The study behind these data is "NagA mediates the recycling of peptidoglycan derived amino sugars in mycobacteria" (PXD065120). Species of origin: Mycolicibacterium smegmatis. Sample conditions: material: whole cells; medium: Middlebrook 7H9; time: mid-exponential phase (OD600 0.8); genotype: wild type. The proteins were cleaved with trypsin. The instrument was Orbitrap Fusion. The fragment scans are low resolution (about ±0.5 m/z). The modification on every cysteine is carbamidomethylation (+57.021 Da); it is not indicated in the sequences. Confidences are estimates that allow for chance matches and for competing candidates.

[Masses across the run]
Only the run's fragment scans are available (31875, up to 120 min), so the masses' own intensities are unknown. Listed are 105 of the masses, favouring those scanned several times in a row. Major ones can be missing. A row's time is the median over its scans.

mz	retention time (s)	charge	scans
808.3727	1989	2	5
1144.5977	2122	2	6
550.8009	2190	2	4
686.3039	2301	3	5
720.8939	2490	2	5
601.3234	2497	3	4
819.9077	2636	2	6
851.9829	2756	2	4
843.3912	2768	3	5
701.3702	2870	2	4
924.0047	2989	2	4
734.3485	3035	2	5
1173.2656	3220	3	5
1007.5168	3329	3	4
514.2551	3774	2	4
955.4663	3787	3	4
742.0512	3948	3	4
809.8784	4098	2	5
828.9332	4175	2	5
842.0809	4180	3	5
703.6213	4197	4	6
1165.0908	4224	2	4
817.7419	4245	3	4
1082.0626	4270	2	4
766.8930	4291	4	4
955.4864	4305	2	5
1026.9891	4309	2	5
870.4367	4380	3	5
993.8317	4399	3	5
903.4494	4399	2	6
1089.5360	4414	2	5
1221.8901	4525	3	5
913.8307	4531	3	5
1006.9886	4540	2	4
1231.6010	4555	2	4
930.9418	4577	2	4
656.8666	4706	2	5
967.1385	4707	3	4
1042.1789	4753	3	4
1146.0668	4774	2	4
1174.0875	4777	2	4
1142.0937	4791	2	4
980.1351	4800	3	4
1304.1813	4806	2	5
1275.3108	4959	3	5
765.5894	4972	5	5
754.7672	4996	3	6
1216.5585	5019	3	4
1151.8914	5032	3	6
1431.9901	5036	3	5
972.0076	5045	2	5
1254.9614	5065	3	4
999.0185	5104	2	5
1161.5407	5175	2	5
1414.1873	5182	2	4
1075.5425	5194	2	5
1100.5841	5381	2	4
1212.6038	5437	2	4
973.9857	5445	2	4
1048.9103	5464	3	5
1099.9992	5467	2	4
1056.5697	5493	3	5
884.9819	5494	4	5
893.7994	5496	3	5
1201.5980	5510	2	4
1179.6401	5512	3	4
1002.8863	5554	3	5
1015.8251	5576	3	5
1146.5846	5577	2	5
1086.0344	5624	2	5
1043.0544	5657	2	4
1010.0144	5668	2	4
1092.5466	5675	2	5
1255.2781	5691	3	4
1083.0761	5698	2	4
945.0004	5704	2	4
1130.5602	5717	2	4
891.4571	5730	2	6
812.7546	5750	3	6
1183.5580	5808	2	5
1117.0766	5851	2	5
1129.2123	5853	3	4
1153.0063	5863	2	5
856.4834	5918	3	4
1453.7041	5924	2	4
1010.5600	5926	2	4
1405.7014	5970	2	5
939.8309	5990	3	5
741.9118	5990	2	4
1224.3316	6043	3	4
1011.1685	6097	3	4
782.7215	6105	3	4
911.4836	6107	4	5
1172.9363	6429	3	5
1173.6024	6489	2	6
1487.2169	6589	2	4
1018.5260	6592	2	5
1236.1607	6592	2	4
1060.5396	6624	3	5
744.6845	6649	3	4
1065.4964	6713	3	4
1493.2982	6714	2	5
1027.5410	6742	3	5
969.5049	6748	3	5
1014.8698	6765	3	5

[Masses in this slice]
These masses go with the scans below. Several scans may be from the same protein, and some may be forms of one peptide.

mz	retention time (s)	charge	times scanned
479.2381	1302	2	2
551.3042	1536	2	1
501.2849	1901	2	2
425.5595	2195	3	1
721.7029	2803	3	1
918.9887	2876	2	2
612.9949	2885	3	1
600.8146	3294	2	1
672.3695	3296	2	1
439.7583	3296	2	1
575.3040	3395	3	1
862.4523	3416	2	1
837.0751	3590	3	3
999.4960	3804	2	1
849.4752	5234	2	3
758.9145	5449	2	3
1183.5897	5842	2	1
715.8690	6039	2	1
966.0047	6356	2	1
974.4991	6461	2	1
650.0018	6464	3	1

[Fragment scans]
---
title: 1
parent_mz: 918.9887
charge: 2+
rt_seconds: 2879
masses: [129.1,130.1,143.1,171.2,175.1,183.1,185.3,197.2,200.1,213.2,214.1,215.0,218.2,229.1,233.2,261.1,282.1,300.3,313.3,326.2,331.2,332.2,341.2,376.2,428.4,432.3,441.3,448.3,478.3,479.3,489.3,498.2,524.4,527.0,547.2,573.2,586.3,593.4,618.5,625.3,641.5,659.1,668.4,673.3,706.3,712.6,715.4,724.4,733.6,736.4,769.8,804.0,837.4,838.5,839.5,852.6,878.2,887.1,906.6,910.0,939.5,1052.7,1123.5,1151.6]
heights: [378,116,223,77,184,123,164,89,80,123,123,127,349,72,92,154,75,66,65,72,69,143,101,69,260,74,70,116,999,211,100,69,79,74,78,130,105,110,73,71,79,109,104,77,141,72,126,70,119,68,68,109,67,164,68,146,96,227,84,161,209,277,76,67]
What it could be:
* AVEGDTLVLSHESAPLAK [99%]
What each peak is: {"y(1)-H2O": 129.1, "a(2)": 143.1, "b(2)": 171.2, "y(2)-H2O": 200.1, "y(2)": 218.2, "b(3)-H2O": 282.1, "b(3)": 300.3, "y(3)-H2O": 313.3, "y(3)": 331.2, "y(4)": 428.4, "y(10)^2+": 527.0, "b(6)": 573.2, "y(6)": 586.3, "b(7)-H2O": 668.4, "y(7)": 715.4, "y(8)": 852.6, "prec-H2O^2+": 910.0, "y(9)": 939.5, "y(10)": 1052.7, "y(11)": 1151.6}

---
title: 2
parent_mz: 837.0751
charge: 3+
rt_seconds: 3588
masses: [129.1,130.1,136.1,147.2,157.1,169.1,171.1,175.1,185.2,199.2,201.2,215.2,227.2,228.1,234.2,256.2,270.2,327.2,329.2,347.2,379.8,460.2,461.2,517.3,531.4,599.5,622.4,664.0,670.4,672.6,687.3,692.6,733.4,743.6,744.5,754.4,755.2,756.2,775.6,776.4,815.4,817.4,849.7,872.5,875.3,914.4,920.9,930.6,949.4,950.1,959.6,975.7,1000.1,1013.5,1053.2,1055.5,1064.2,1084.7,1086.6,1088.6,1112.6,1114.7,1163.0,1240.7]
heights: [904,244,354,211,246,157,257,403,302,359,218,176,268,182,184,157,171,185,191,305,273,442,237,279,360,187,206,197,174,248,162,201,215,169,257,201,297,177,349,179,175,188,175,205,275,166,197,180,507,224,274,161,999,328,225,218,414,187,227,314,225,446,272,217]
What it could be:
* IAPTQTGGIYYTGPSEDWSRPGR [99%]
What each peak is: {"Imm-Y": 136.1, "a(2) or y(1)-H2O": 157.1, "y(1)": 175.1, "b(2)": 185.2, "y(2)-NH3": 215.2, "y(3)": 329.2, "y(6)^2+": 379.8, "y(11)^2+": 622.4, "y(20)^3+": 743.6, "y(13)^2+ or b(15)^2+": 754.4, "y(16)^2+": 920.9, "y(17)^2+": 949.4, "y(18)^2+": 1000.1, "b(19)^2+": 1013.5, "y(19)^2+": 1064.2, "y(20)^2+": 1114.7, "y(21)^2+": 1163.0}

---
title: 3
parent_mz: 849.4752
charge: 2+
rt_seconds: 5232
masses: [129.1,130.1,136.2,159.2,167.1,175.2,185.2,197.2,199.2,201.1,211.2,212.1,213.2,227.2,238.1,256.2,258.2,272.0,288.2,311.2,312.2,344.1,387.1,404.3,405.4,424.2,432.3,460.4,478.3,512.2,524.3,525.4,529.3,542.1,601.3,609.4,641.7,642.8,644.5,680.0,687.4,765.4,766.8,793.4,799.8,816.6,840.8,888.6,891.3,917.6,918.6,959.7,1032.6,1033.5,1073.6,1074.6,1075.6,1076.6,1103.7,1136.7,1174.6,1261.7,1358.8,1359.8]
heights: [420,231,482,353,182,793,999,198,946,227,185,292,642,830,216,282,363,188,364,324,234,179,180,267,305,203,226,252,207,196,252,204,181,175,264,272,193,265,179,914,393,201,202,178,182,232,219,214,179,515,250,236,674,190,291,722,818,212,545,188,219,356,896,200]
What it could be:
* LLLPSAADTESALLQR [99%]
What each peak is: {"y(1)": 175.2, "a(2)": 199.2, "b(2)": 227.2, "b(5)": 524.3, "y(4)": 529.3, "y(13)^2+": 680.0, "y(6)": 687.4, "y(7)": 816.6, "prec-H2O^2+": 840.8, "y(8)": 917.6, "y(8) M+1": 918.6, "y(9)": 1032.6, "y(9) M+1": 1033.5, "y(10)": 1103.7, "y(11)": 1174.6, "y(12)": 1261.7, "y(13)": 1358.8, "y(13) M+1": 1359.8}

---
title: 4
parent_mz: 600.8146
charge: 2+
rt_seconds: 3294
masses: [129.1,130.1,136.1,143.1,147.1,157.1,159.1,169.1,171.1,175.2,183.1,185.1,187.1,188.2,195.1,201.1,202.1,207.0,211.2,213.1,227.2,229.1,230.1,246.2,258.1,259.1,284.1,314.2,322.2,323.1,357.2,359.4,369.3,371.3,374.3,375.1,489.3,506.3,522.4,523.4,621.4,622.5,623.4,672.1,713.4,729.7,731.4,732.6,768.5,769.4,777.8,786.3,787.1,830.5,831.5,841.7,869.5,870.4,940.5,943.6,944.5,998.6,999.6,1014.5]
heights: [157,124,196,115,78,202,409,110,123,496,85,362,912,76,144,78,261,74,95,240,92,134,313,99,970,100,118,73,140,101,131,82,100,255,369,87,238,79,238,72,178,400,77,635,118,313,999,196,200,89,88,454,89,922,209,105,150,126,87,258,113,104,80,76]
What it could be:
* DAALVELDQAR [99%]
What each peak is: {"y(1)-H2O": 157.1, "a(2)": 159.1, "b(2)-H2O": 169.1, "y(1)": 175.2, "b(2)": 187.1, "a(3)": 230.1, "y(2)": 246.2, "b(3)": 258.1, "y(3)-NH3 or y(6)-H2O^2+": 357.2, "b(4)": 371.3, "y(3)": 374.3, "y(3) M+1": 375.1, "y(4)": 489.3, "y(6)": 731.4, "y(6) M+1": 732.6, "y(7)": 830.5, "y(7) M+1": 831.5, "y(8)": 943.6, "y(8) M+1": 944.5, "a(10)": 998.6, "y(9)": 1014.5}

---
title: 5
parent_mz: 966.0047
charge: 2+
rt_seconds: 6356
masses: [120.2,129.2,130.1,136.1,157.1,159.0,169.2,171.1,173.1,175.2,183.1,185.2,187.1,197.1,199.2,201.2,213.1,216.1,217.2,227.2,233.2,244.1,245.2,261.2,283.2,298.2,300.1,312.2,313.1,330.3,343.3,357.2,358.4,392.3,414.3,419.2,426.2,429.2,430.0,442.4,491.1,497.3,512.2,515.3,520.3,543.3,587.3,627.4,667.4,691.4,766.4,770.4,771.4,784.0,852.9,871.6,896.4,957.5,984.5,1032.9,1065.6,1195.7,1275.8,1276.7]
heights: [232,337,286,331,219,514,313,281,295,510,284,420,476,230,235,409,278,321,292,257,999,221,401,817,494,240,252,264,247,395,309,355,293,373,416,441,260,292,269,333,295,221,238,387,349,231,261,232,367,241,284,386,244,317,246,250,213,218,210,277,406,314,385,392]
What it could be:
* LADGWLGSFLTPVEAGAAR [90%]
What each peak is: {"Imm-F": 120.2, "y(1)-H2O or a(2)": 157.1, "Imm-W": 159.0, "y(1)": 175.2, "b(2)": 185.2, "b(3)": 300.1, "b(4)": 357.2, "a(5)": 515.3, "b(5)": 543.3, "y(8)": 770.4, "y(8) M+1": 771.4, "y(9)": 871.6, "y(10)": 984.5, "y(13)": 1275.8}

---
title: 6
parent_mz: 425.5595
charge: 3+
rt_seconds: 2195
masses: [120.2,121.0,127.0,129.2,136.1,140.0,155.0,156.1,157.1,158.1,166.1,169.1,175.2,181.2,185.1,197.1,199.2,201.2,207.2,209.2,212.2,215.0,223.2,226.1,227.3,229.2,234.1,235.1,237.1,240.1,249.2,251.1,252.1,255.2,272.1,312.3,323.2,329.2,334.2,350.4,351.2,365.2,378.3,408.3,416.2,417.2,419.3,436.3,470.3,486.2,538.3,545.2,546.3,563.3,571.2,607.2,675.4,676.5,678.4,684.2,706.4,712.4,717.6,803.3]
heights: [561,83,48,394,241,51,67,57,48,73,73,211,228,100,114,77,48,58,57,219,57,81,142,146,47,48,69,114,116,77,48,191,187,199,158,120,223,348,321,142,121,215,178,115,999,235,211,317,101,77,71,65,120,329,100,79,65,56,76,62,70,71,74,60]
What it could be:
* INHAYLFSGPR [98%]
What each peak is: {"Imm-F": 120.2, "Imm-Y": 136.1, "y(1)-NH3": 158.1, "y(1)": 175.2, "y(2)-NH3": 255.2, "y(2)": 272.1, "y(3)": 329.2, "b(3)": 365.2, "a(4)": 408.3, "y(4)": 416.2, "y(4) M+1": 417.2, "b(4)": 436.3, "y(5)": 563.3, "b(6)": 712.4}

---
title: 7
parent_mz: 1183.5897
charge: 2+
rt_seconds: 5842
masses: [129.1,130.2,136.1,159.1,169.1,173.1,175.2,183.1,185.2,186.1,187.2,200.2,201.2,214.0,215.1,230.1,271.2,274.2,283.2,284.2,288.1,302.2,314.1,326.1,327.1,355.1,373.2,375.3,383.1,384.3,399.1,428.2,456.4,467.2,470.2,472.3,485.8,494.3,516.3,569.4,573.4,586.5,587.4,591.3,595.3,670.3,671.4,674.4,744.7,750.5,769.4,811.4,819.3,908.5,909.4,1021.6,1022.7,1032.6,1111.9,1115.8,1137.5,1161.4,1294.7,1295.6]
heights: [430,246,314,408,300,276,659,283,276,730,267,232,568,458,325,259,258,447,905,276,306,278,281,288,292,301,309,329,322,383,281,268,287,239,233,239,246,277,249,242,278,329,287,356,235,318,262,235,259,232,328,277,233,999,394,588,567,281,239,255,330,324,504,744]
What it could be:
* EALSADTVATISADLPGYTSEVR [99%]
What each peak is: {"Imm-Y": 136.1, "a(2)": 173.1, "y(1)": 175.2, "b(2)-H2O": 183.1, "b(2)": 201.2, "y(2)": 274.2, "b(3)": 314.1, "b(5)": 472.3, "b(6)-H2O": 569.4, "y(5)-H2O": 573.4, "y(5)": 591.3, "b(7)-H2O": 670.3, "b(8)-H2O": 769.4, "y(7)": 811.4, "y(8)": 908.5, "y(8) M+1": 909.4, "y(9)": 1021.6, "y(12)": 1294.7}

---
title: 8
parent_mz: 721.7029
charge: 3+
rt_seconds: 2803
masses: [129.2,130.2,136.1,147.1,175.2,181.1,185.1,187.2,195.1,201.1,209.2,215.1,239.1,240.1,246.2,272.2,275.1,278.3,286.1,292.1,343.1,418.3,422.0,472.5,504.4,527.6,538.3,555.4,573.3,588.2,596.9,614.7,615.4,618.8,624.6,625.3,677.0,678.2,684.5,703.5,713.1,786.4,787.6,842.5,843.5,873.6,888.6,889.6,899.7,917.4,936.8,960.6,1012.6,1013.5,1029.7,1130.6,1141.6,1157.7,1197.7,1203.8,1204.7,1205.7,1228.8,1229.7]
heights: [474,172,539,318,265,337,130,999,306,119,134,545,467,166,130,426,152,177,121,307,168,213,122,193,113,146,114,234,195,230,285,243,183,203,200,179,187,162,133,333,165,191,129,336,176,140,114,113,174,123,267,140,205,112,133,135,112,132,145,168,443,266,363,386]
What it could be:
* YQPGHVLNLEGISAEHGVSR [90%]
What each peak is: {"Imm-Y": 136.1, "y(1)": 175.2, "y(3)^2+": 181.1, "b(3)^2+": 195.1, "b(2)-NH3": 275.1, "y(5)^2+": 278.3, "b(2)": 292.1, "y(4)": 418.3, "y(8)^2+": 422.0, "y(5)-NH3": 538.3, "y(5)": 555.4, "y(16)^3+": 573.3, "y(6)": 684.5, "y(8)": 842.5, "y(8) M+1": 843.5, "b(16)^2+": 873.6, "y(18)^2+": 936.8, "y(10)": 1012.6, "y(10) M+1": 1013.5, "y(11)": 1141.6}

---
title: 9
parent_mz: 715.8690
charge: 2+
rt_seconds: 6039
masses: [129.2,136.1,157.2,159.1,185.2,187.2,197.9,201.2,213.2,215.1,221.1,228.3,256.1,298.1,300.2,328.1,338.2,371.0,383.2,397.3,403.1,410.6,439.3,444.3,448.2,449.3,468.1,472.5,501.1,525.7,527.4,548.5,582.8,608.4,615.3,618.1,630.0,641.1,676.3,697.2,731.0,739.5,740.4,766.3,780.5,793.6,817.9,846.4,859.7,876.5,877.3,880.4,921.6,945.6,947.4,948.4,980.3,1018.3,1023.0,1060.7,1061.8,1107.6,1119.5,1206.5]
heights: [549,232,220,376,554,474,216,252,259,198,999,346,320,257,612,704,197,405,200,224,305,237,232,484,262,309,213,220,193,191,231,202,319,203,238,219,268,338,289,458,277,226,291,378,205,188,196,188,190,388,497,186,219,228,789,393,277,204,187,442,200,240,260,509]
What it could be:
* GELALAEALDAMAR [99%]
What each peak is: {"y(1)-H2O": 157.2, "a(2)": 159.1, "b(2)": 187.2, "y(2)-H2O": 228.3, "b(3)": 300.2, "b(4)": 371.0, "y(4)": 448.2, "a(6)": 527.4, "y(6)": 676.3, "y(8)": 876.5, "y(9)": 947.4, "y(9) M+1": 948.4, "y(10)": 1060.7, "y(10) M+1": 1061.8}

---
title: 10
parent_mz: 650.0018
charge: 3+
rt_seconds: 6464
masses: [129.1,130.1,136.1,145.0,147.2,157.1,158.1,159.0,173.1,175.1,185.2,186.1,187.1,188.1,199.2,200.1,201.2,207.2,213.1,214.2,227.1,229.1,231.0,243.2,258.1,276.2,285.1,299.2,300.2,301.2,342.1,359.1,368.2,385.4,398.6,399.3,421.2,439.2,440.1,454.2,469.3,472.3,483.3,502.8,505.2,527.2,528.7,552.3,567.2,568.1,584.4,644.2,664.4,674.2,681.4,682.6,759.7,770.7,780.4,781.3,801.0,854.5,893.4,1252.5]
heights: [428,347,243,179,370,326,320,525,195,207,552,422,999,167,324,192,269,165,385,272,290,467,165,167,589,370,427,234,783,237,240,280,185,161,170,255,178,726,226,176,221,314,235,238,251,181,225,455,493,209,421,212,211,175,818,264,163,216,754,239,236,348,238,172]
What it could be:
* DALVNAIDDQLVELYEK [99%]
What each peak is: {"y(1)-H2O": 129.1, "Imm-Y": 136.1, "y(1)": 147.2, "a(2)": 159.0, "b(2)": 187.1, "y(2)": 276.2, "b(3)": 300.2, "b(4)": 399.3, "y(3)-H2O": 421.2, "y(3)": 439.2, "y(3) M+1": 440.1, "b(10)^2+": 528.7, "y(4)": 552.3, "b(6)": 584.4, "prec-H2O^3+": 644.2, "y(5)-NH3": 664.4, "y(5)": 681.4, "y(5) M+1": 682.6, "y(6)": 780.4, "y(6) M+1": 781.3, "y(7)": 893.4}

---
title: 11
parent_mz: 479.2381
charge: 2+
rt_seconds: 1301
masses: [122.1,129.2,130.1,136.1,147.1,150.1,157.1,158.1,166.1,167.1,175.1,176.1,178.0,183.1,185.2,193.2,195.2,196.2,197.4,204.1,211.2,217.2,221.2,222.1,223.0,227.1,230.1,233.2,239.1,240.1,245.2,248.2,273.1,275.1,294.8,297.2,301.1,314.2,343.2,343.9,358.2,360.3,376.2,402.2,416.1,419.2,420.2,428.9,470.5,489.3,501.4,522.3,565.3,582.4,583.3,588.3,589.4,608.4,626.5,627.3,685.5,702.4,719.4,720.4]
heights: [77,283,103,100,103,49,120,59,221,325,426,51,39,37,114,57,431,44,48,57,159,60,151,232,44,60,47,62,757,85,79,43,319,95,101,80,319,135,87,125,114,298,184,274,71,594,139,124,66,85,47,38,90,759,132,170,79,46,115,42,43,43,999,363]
What it could be:
* THHYPFR [99%]
What each peak is: {"Imm-Y": 136.1, "y(1)-H2O": 157.1, "y(1)": 175.1, "a(2)": 211.2, "b(2)-H2O": 221.2, "b(2)": 239.1, "b(3)-H2O": 358.2, "y(5)^2+": 360.3, "b(3)": 376.2, "y(3)-NH3": 402.2, "y(3)": 419.2, "y(3) M+1": 420.2, "y(6)^2+": 428.9, "y(4)-NH3": 565.3, "y(4)": 582.4, "y(4) M+1": 583.3, "y(5)-NH3": 702.4, "y(5)": 719.4, "y(5) M+1": 720.4}

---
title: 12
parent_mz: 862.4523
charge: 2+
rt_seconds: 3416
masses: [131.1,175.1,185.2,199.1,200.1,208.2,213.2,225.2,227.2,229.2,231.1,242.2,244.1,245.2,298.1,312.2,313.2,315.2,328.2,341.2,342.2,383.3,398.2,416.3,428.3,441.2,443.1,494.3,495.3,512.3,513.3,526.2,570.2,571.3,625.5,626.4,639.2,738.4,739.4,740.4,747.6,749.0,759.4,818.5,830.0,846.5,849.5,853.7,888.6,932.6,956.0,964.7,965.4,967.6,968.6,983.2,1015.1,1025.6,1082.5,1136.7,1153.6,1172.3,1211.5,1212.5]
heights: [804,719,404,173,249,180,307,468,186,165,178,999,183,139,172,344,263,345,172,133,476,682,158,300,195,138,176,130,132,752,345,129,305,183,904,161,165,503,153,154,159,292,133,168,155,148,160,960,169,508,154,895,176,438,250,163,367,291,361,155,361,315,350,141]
What it could be:
* QVTEIQHELETLQR [99%]
What each peak is: {"y(1)": 175.1, "a(2)": 200.1, "b(3)-NH3": 312.2, "y(3)-H2O": 398.2, "y(3)": 416.3, "b(4)-NH3": 441.2, "y(12)^2+": 749.0, "y(6)": 759.4, "b(7)-H2O": 818.5, "prec-H2O^2+": 853.7, "y(7)": 888.6, "y(8)": 1025.6, "y(9)-NH3": 1136.7, "y(9)": 1153.6}

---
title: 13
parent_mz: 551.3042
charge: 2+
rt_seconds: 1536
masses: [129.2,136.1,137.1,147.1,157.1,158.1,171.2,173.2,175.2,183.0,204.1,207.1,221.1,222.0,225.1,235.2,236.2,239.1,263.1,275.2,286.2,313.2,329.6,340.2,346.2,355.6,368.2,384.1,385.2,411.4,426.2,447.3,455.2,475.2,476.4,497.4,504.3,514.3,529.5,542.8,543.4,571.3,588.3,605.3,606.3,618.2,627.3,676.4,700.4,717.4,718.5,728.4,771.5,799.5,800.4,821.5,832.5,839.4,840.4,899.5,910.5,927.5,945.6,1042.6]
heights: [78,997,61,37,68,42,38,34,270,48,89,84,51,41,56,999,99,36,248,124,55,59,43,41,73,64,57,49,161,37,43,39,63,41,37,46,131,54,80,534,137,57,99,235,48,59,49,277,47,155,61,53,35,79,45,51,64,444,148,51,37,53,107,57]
What it could be:
* RLDELTAQR [99%]
What each peak is: {"a(1)": 129.2, "y(1)-H2O": 157.1, "y(1)": 175.2, "y(2)-NH3": 286.2, "b(3)-NH3": 368.2, "b(3)": 385.2, "y(4)": 475.2, "b(4)-NH3": 497.4, "b(4)": 514.3, "prec-H2O^2+": 542.8, "y(5)-NH3": 571.3, "y(5)": 588.3, "b(5)": 627.3, "y(6)": 717.4, "y(6) M+1": 718.5, "b(6)": 728.4, "a(7)": 771.5, "b(7)": 799.5, "b(7) M+1": 800.4, "y(7)": 832.5, "a(8)": 899.5, "b(8)-NH3": 910.5, "y(8)": 945.6}

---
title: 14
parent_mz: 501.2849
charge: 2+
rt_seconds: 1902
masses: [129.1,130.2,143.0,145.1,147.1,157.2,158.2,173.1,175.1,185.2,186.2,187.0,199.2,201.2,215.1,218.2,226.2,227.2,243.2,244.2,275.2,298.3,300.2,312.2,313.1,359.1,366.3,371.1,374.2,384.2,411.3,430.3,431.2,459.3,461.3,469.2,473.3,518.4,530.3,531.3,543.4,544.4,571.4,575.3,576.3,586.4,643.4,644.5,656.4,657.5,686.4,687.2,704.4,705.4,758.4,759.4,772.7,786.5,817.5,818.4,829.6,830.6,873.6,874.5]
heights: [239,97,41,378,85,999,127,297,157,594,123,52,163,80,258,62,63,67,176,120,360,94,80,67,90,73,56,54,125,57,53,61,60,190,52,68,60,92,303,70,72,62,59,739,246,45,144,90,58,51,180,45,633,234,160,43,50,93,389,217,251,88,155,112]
What it could be:
* ALLEGGSVGAK [99%]
What each peak is: {"y(1)-H2O": 129.1, "y(1)": 147.1, "a(2)": 157.2, "b(2)": 185.2, "y(2)": 218.2, "y(3)": 275.2, "b(3)": 298.3, "y(4)": 374.2, "y(5)": 461.3, "y(6)": 518.4, "y(7)": 575.3, "y(7) M+1": 576.3, "y(8)-H2O": 686.4, "y(8)-H2O M+1": 687.2, "y(8)": 704.4, "y(8) M+1": 705.4, "y(9)": 817.5, "y(9) M+1": 818.4}

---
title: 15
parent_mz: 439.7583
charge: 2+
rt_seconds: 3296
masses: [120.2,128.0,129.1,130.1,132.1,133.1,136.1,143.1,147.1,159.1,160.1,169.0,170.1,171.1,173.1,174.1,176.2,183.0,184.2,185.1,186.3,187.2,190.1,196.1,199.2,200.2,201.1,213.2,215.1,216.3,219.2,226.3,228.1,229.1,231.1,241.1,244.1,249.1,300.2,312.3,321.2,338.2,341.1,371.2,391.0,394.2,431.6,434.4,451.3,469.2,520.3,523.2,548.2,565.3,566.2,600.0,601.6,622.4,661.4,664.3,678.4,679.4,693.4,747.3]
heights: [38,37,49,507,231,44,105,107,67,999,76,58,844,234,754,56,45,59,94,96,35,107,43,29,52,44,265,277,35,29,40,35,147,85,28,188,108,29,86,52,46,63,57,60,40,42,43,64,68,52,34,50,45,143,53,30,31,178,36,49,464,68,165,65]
What it could be:
* SILNLYR [95%]
What each peak is: {"Imm-Y": 136.1, "a(2)": 173.1, "b(2)": 201.1, "y(2)-NH3": 321.2, "y(2)": 338.2, "y(3)": 451.3, "y(4)": 565.3, "y(4) M+1": 566.2, "y(5)-NH3": 661.4, "y(5)": 678.4, "y(5) M+1": 679.4}

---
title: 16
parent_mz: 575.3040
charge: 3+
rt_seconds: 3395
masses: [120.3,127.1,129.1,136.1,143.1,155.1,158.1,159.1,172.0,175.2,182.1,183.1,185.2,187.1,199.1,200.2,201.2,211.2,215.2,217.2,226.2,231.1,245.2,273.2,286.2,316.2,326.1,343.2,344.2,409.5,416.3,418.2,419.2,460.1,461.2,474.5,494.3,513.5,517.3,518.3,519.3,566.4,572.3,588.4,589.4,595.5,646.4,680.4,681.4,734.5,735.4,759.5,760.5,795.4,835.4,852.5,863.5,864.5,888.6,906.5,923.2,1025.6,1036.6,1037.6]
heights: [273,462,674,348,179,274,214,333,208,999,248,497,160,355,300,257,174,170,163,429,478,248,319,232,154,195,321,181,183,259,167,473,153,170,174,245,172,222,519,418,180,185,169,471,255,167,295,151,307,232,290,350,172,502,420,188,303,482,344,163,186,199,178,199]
Same neutral mass as scan 12, at another charge and at about the same time. The peaks in common include that scan's y(1), y(3), y(6), y(7) and y(8).
What it could be:
* QVTEIQHELETLQR [99%]
What each peak is: {"y(1)": 175.2, "y(2)-NH3 or b(5)^2+": 286.2, "y(3)": 416.3, "b(8)-H2O^2+": 474.5, "y(8)^2+": 513.5, "y(4)": 517.3, "b(10)-H2O^2+": 595.5, "y(5)": 646.4, "b(6)-H2O": 681.4, "y(6)": 759.5, "y(6) M+1": 760.5, "y(7)": 888.6, "y(8)": 1025.6}

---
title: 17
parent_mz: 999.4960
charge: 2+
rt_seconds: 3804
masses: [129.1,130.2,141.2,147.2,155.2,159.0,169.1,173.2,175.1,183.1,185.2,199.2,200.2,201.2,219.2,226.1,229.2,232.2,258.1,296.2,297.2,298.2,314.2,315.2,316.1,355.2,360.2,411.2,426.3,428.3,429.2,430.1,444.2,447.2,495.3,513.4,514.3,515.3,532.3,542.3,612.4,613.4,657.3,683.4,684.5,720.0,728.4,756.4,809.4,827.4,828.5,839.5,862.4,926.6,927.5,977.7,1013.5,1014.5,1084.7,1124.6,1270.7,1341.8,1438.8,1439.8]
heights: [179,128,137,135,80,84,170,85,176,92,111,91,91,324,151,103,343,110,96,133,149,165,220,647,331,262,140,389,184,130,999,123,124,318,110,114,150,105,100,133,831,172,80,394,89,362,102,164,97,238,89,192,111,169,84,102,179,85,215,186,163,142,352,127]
What it could be:
* LDMSIPAGEASSGVAPAEPAK [99%]
What each peak is: {"y(1)-H2O": 129.1, "y(1)": 147.2, "a(2)": 201.2, "b(2)": 229.2, "y(3)-H2O": 297.2, "y(3)-NH3": 298.2, "y(3)": 315.2, "b(3)": 360.2, "y(4)-H2O": 426.3, "b(4)-H2O": 429.2, "b(4)-H2O M+1": 430.1, "y(4)": 444.2, "b(4)": 447.2, "a(5)": 532.3, "b(5)-H2O": 542.3, "y(6)": 612.4, "y(6) M+1": 613.4, "b(6)": 657.3, "y(7)": 683.4, "y(7) M+1": 684.5, "y(16)^2+": 720.0, "b(7)": 728.4, "y(9)": 839.5, "y(10)": 926.6, "y(10) M+1": 927.5, "y(11)": 1013.5, "y(11) M+1": 1014.5, "y(12)": 1084.7, "y(14)": 1270.7, "y(15)": 1341.8, "y(16)": 1438.8, "y(16) M+1": 1439.8}

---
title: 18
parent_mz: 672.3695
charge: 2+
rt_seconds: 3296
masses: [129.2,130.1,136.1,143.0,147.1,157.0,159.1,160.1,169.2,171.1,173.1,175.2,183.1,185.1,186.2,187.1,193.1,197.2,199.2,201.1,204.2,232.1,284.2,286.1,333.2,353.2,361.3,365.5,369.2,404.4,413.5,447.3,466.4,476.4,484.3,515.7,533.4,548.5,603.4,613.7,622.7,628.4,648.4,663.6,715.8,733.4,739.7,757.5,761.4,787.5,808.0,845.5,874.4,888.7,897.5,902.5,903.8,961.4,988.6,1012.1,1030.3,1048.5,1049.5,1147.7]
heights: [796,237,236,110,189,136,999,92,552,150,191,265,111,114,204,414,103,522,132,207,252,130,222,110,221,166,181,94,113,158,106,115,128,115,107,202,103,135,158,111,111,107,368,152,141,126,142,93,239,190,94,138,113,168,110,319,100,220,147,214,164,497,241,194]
What it could be:
* EALKDALGVNWK [99%]
What each peak is: {"y(1)-H2O": 129.2, "y(1)": 147.1, "Imm-W": 159.1, "a(2)": 173.1, "b(2)-H2O": 183.1, "b(2)": 201.1, "y(2)": 333.2, "y(3)": 447.3, "y(5)": 603.4, "b(6)": 628.4, "prec-H2O^2+": 663.6, "y(7)": 787.5, "b(9)": 897.5, "y(8)": 902.5}

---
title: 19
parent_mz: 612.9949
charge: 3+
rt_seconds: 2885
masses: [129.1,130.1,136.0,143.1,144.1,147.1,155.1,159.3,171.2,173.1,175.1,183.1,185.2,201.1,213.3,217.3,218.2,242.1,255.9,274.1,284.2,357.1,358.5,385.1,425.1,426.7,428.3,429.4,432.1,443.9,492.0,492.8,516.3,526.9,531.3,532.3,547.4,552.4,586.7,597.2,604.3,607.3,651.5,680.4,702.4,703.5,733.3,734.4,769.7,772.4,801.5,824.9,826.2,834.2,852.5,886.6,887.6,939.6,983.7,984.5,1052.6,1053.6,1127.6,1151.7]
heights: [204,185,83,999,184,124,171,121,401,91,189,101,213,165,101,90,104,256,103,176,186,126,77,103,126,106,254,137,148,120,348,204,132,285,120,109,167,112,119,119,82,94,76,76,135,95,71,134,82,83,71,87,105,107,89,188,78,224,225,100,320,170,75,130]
The same neutral mass as scan 1, in a different charge state and at about the same time. The peaks in common include that scan's b(2), y(2), y(4), y(8), y(9), y(10), y(10)^2+ and y(11).
What it could be:
* AVEGDTLVLSHESAPLAK [99%]
What each peak is: {"y(1)-H2O": 129.1, "a(2)": 143.1, "y(1)": 147.1, "b(2)": 171.2, "y(2)-NH3": 201.1, "y(2)": 218.2, "b(4)": 357.1, "y(7)^2+": 358.5, "y(4)": 428.3, "y(10)^2+": 526.9, "prec-H2O^3+": 607.3, "y(15)^2+": 769.7, "b(16)-H2O^2+": 801.5, "y(16)^2+": 834.2, "y(8)": 852.5, "y(9)": 939.6, "y(10)": 1052.6, "y(10) M+1": 1053.6, "y(11)": 1151.7}

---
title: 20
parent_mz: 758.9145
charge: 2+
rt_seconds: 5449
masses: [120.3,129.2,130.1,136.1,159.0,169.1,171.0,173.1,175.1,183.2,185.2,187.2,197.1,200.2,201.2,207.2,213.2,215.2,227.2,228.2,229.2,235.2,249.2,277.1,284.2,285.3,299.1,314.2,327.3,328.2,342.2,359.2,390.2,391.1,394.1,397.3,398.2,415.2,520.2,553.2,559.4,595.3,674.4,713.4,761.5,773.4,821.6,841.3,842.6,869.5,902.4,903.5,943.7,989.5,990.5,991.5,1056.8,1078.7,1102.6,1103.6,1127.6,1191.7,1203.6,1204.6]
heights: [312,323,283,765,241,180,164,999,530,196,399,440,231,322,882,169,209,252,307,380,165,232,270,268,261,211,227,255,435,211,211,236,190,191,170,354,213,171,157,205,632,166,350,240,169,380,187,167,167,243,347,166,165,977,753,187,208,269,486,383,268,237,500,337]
What it could be:
* SLLTLSEVDAELAR [99%]
What each peak is: {"a(2)": 173.1, "y(1)": 175.1, "b(2)-H2O": 183.2, "b(2)": 201.2, "y(2)-H2O": 228.2, "b(3)": 314.2, "y(3)-NH3": 342.2, "y(3)": 359.2, "b(4)-H2O": 397.3, "b(4)": 415.2, "y(5)": 559.4, "y(6)": 674.4, "y(7)": 773.4, "y(8)": 902.4, "y(8) M+1": 903.5, "y(9)": 989.5, "y(9) M+1": 990.5, "y(10)": 1102.6, "y(10) M+1": 1103.6, "y(11)": 1203.6, "y(11) M+1": 1204.6}

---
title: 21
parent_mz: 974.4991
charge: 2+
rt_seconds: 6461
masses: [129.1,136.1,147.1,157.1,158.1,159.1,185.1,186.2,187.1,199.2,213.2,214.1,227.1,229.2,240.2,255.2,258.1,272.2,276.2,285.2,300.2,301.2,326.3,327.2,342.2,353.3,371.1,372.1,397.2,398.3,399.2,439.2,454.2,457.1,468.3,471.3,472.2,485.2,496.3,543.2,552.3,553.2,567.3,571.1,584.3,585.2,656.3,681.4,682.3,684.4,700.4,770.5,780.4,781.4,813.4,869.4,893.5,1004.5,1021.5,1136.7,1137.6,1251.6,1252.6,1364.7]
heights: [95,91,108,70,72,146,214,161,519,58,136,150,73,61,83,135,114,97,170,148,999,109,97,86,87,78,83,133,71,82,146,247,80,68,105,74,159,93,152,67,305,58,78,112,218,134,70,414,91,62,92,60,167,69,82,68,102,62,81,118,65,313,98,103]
Same neutral mass as scan 10, at another charge and at about the same time. The peaks in common include scan 10's b(6), y(1), y(2), y(3), y(4), y(5), y(6) and y(7).
What it could be:
* DALVNAIDDQLVELYEK [99%]
What each peak is: {"y(1)-H2O": 129.1, "Imm-Y": 136.1, "y(1)": 147.1, "a(2)": 159.1, "b(2)": 187.1, "y(2)-H2O": 258.1, "a(3)": 272.2, "y(2)": 276.2, "b(3)": 300.2, "b(4)": 399.2, "y(3)": 439.2, "b(5)-NH3": 496.3, "y(4)": 552.3, "y(4) M+1": 553.2, "b(6)-NH3": 567.3, "b(6)": 584.3, "y(5)": 681.4, "y(5) M+1": 682.3, "y(6)": 780.4, "y(6) M+1": 781.4, "y(7)": 893.5, "y(8)-NH3": 1004.5, "y(8)": 1021.5, "y(9)": 1136.7, "y(9) M+1": 1137.6, "y(10)": 1251.6, "y(10) M+1": 1252.6, "y(11)": 1364.7}

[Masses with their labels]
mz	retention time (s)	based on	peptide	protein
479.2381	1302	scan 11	THHYPFR	dnaX
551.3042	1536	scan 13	RLDELTAQR	Uncharacterized protein (A0R095)
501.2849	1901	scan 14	ALLEGGSVGAK	Uncharacterized protein (A0R095)
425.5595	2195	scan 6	INHAYLFSGPR	dnaX
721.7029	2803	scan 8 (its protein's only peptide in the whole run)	YQPGHVLNLEGISAEHGVSR	GntR-family protein transcriptional regulator (A0QPM9) (rests on one peptide)
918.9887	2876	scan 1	AVEGDTLVLSHESAPLAK	dnaX
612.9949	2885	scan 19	AVEGDTLVLSHESAPLAK	dnaX
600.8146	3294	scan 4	DAALVELDQAR	Uncharacterized protein (A0R095)
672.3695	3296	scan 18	EALKDALGVNWK	dnaX
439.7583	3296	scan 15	SILNLYR	Molecular chaperone (A0QQB2)
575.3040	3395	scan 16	QVTEIQHELETLQR	Uncharacterized protein (A0R095)
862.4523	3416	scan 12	QVTEIQHELETLQR	Uncharacterized protein (A0R095)
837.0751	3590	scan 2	IAPTQTGGIYYTGPSEDWSRPGR	DUF885 domain-containing protein (I7FKZ5)
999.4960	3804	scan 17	LDMSIPAGEASSGVAPAEPAK	dnaX
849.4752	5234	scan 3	LLLPSAADTESALLQR	dnaX
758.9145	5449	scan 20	SLLTLSEVDAELAR	Uncharacterized protein (A0R095)
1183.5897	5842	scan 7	EALSADTVATISADLPGYTSEVR	Molecular chaperone (A0QQB2)
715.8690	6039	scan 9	GELALAEALDAMAR	Molecular chaperone (A0QQB2)
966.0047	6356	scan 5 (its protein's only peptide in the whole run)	LADGWLGSFLTPVEAGAAR	Luciferase-like domain-containing protein (A0QY59) (rests on one peptide)
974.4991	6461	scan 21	DALVNAIDDQLVELYEK	Uncharacterized protein (A0R095)
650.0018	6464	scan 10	DALVNAIDDQLVELYEK	Uncharacterized protein (A0R095)

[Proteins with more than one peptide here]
- Scans 1, 3, 6, 11, 17, 18 and 19: 6 peptides of DNA polymerase III subunit gamma/tau (dnaX, I7GFL4). These scans cover residues 34-44, 169-175, 364-379, 387-407, 546-563 and 576-587 of its 665 residues.
- Scans 4, 10, 12, 13, 14, 16, 20 and 21: 6 peptides of Uncharacterized protein (MSMEG_4306, A0R095). These scans cover residues 10-23, 36-44, 84-108, 153-163 and 171-187 of its 242 residues.
- Scans 7, 9 and 15: 3 peptides of Molecular chaperone (MSMEG_0692, A0QQB2). These scans cover residues 28-34, 73-86 and 231-253 of its 595 residues.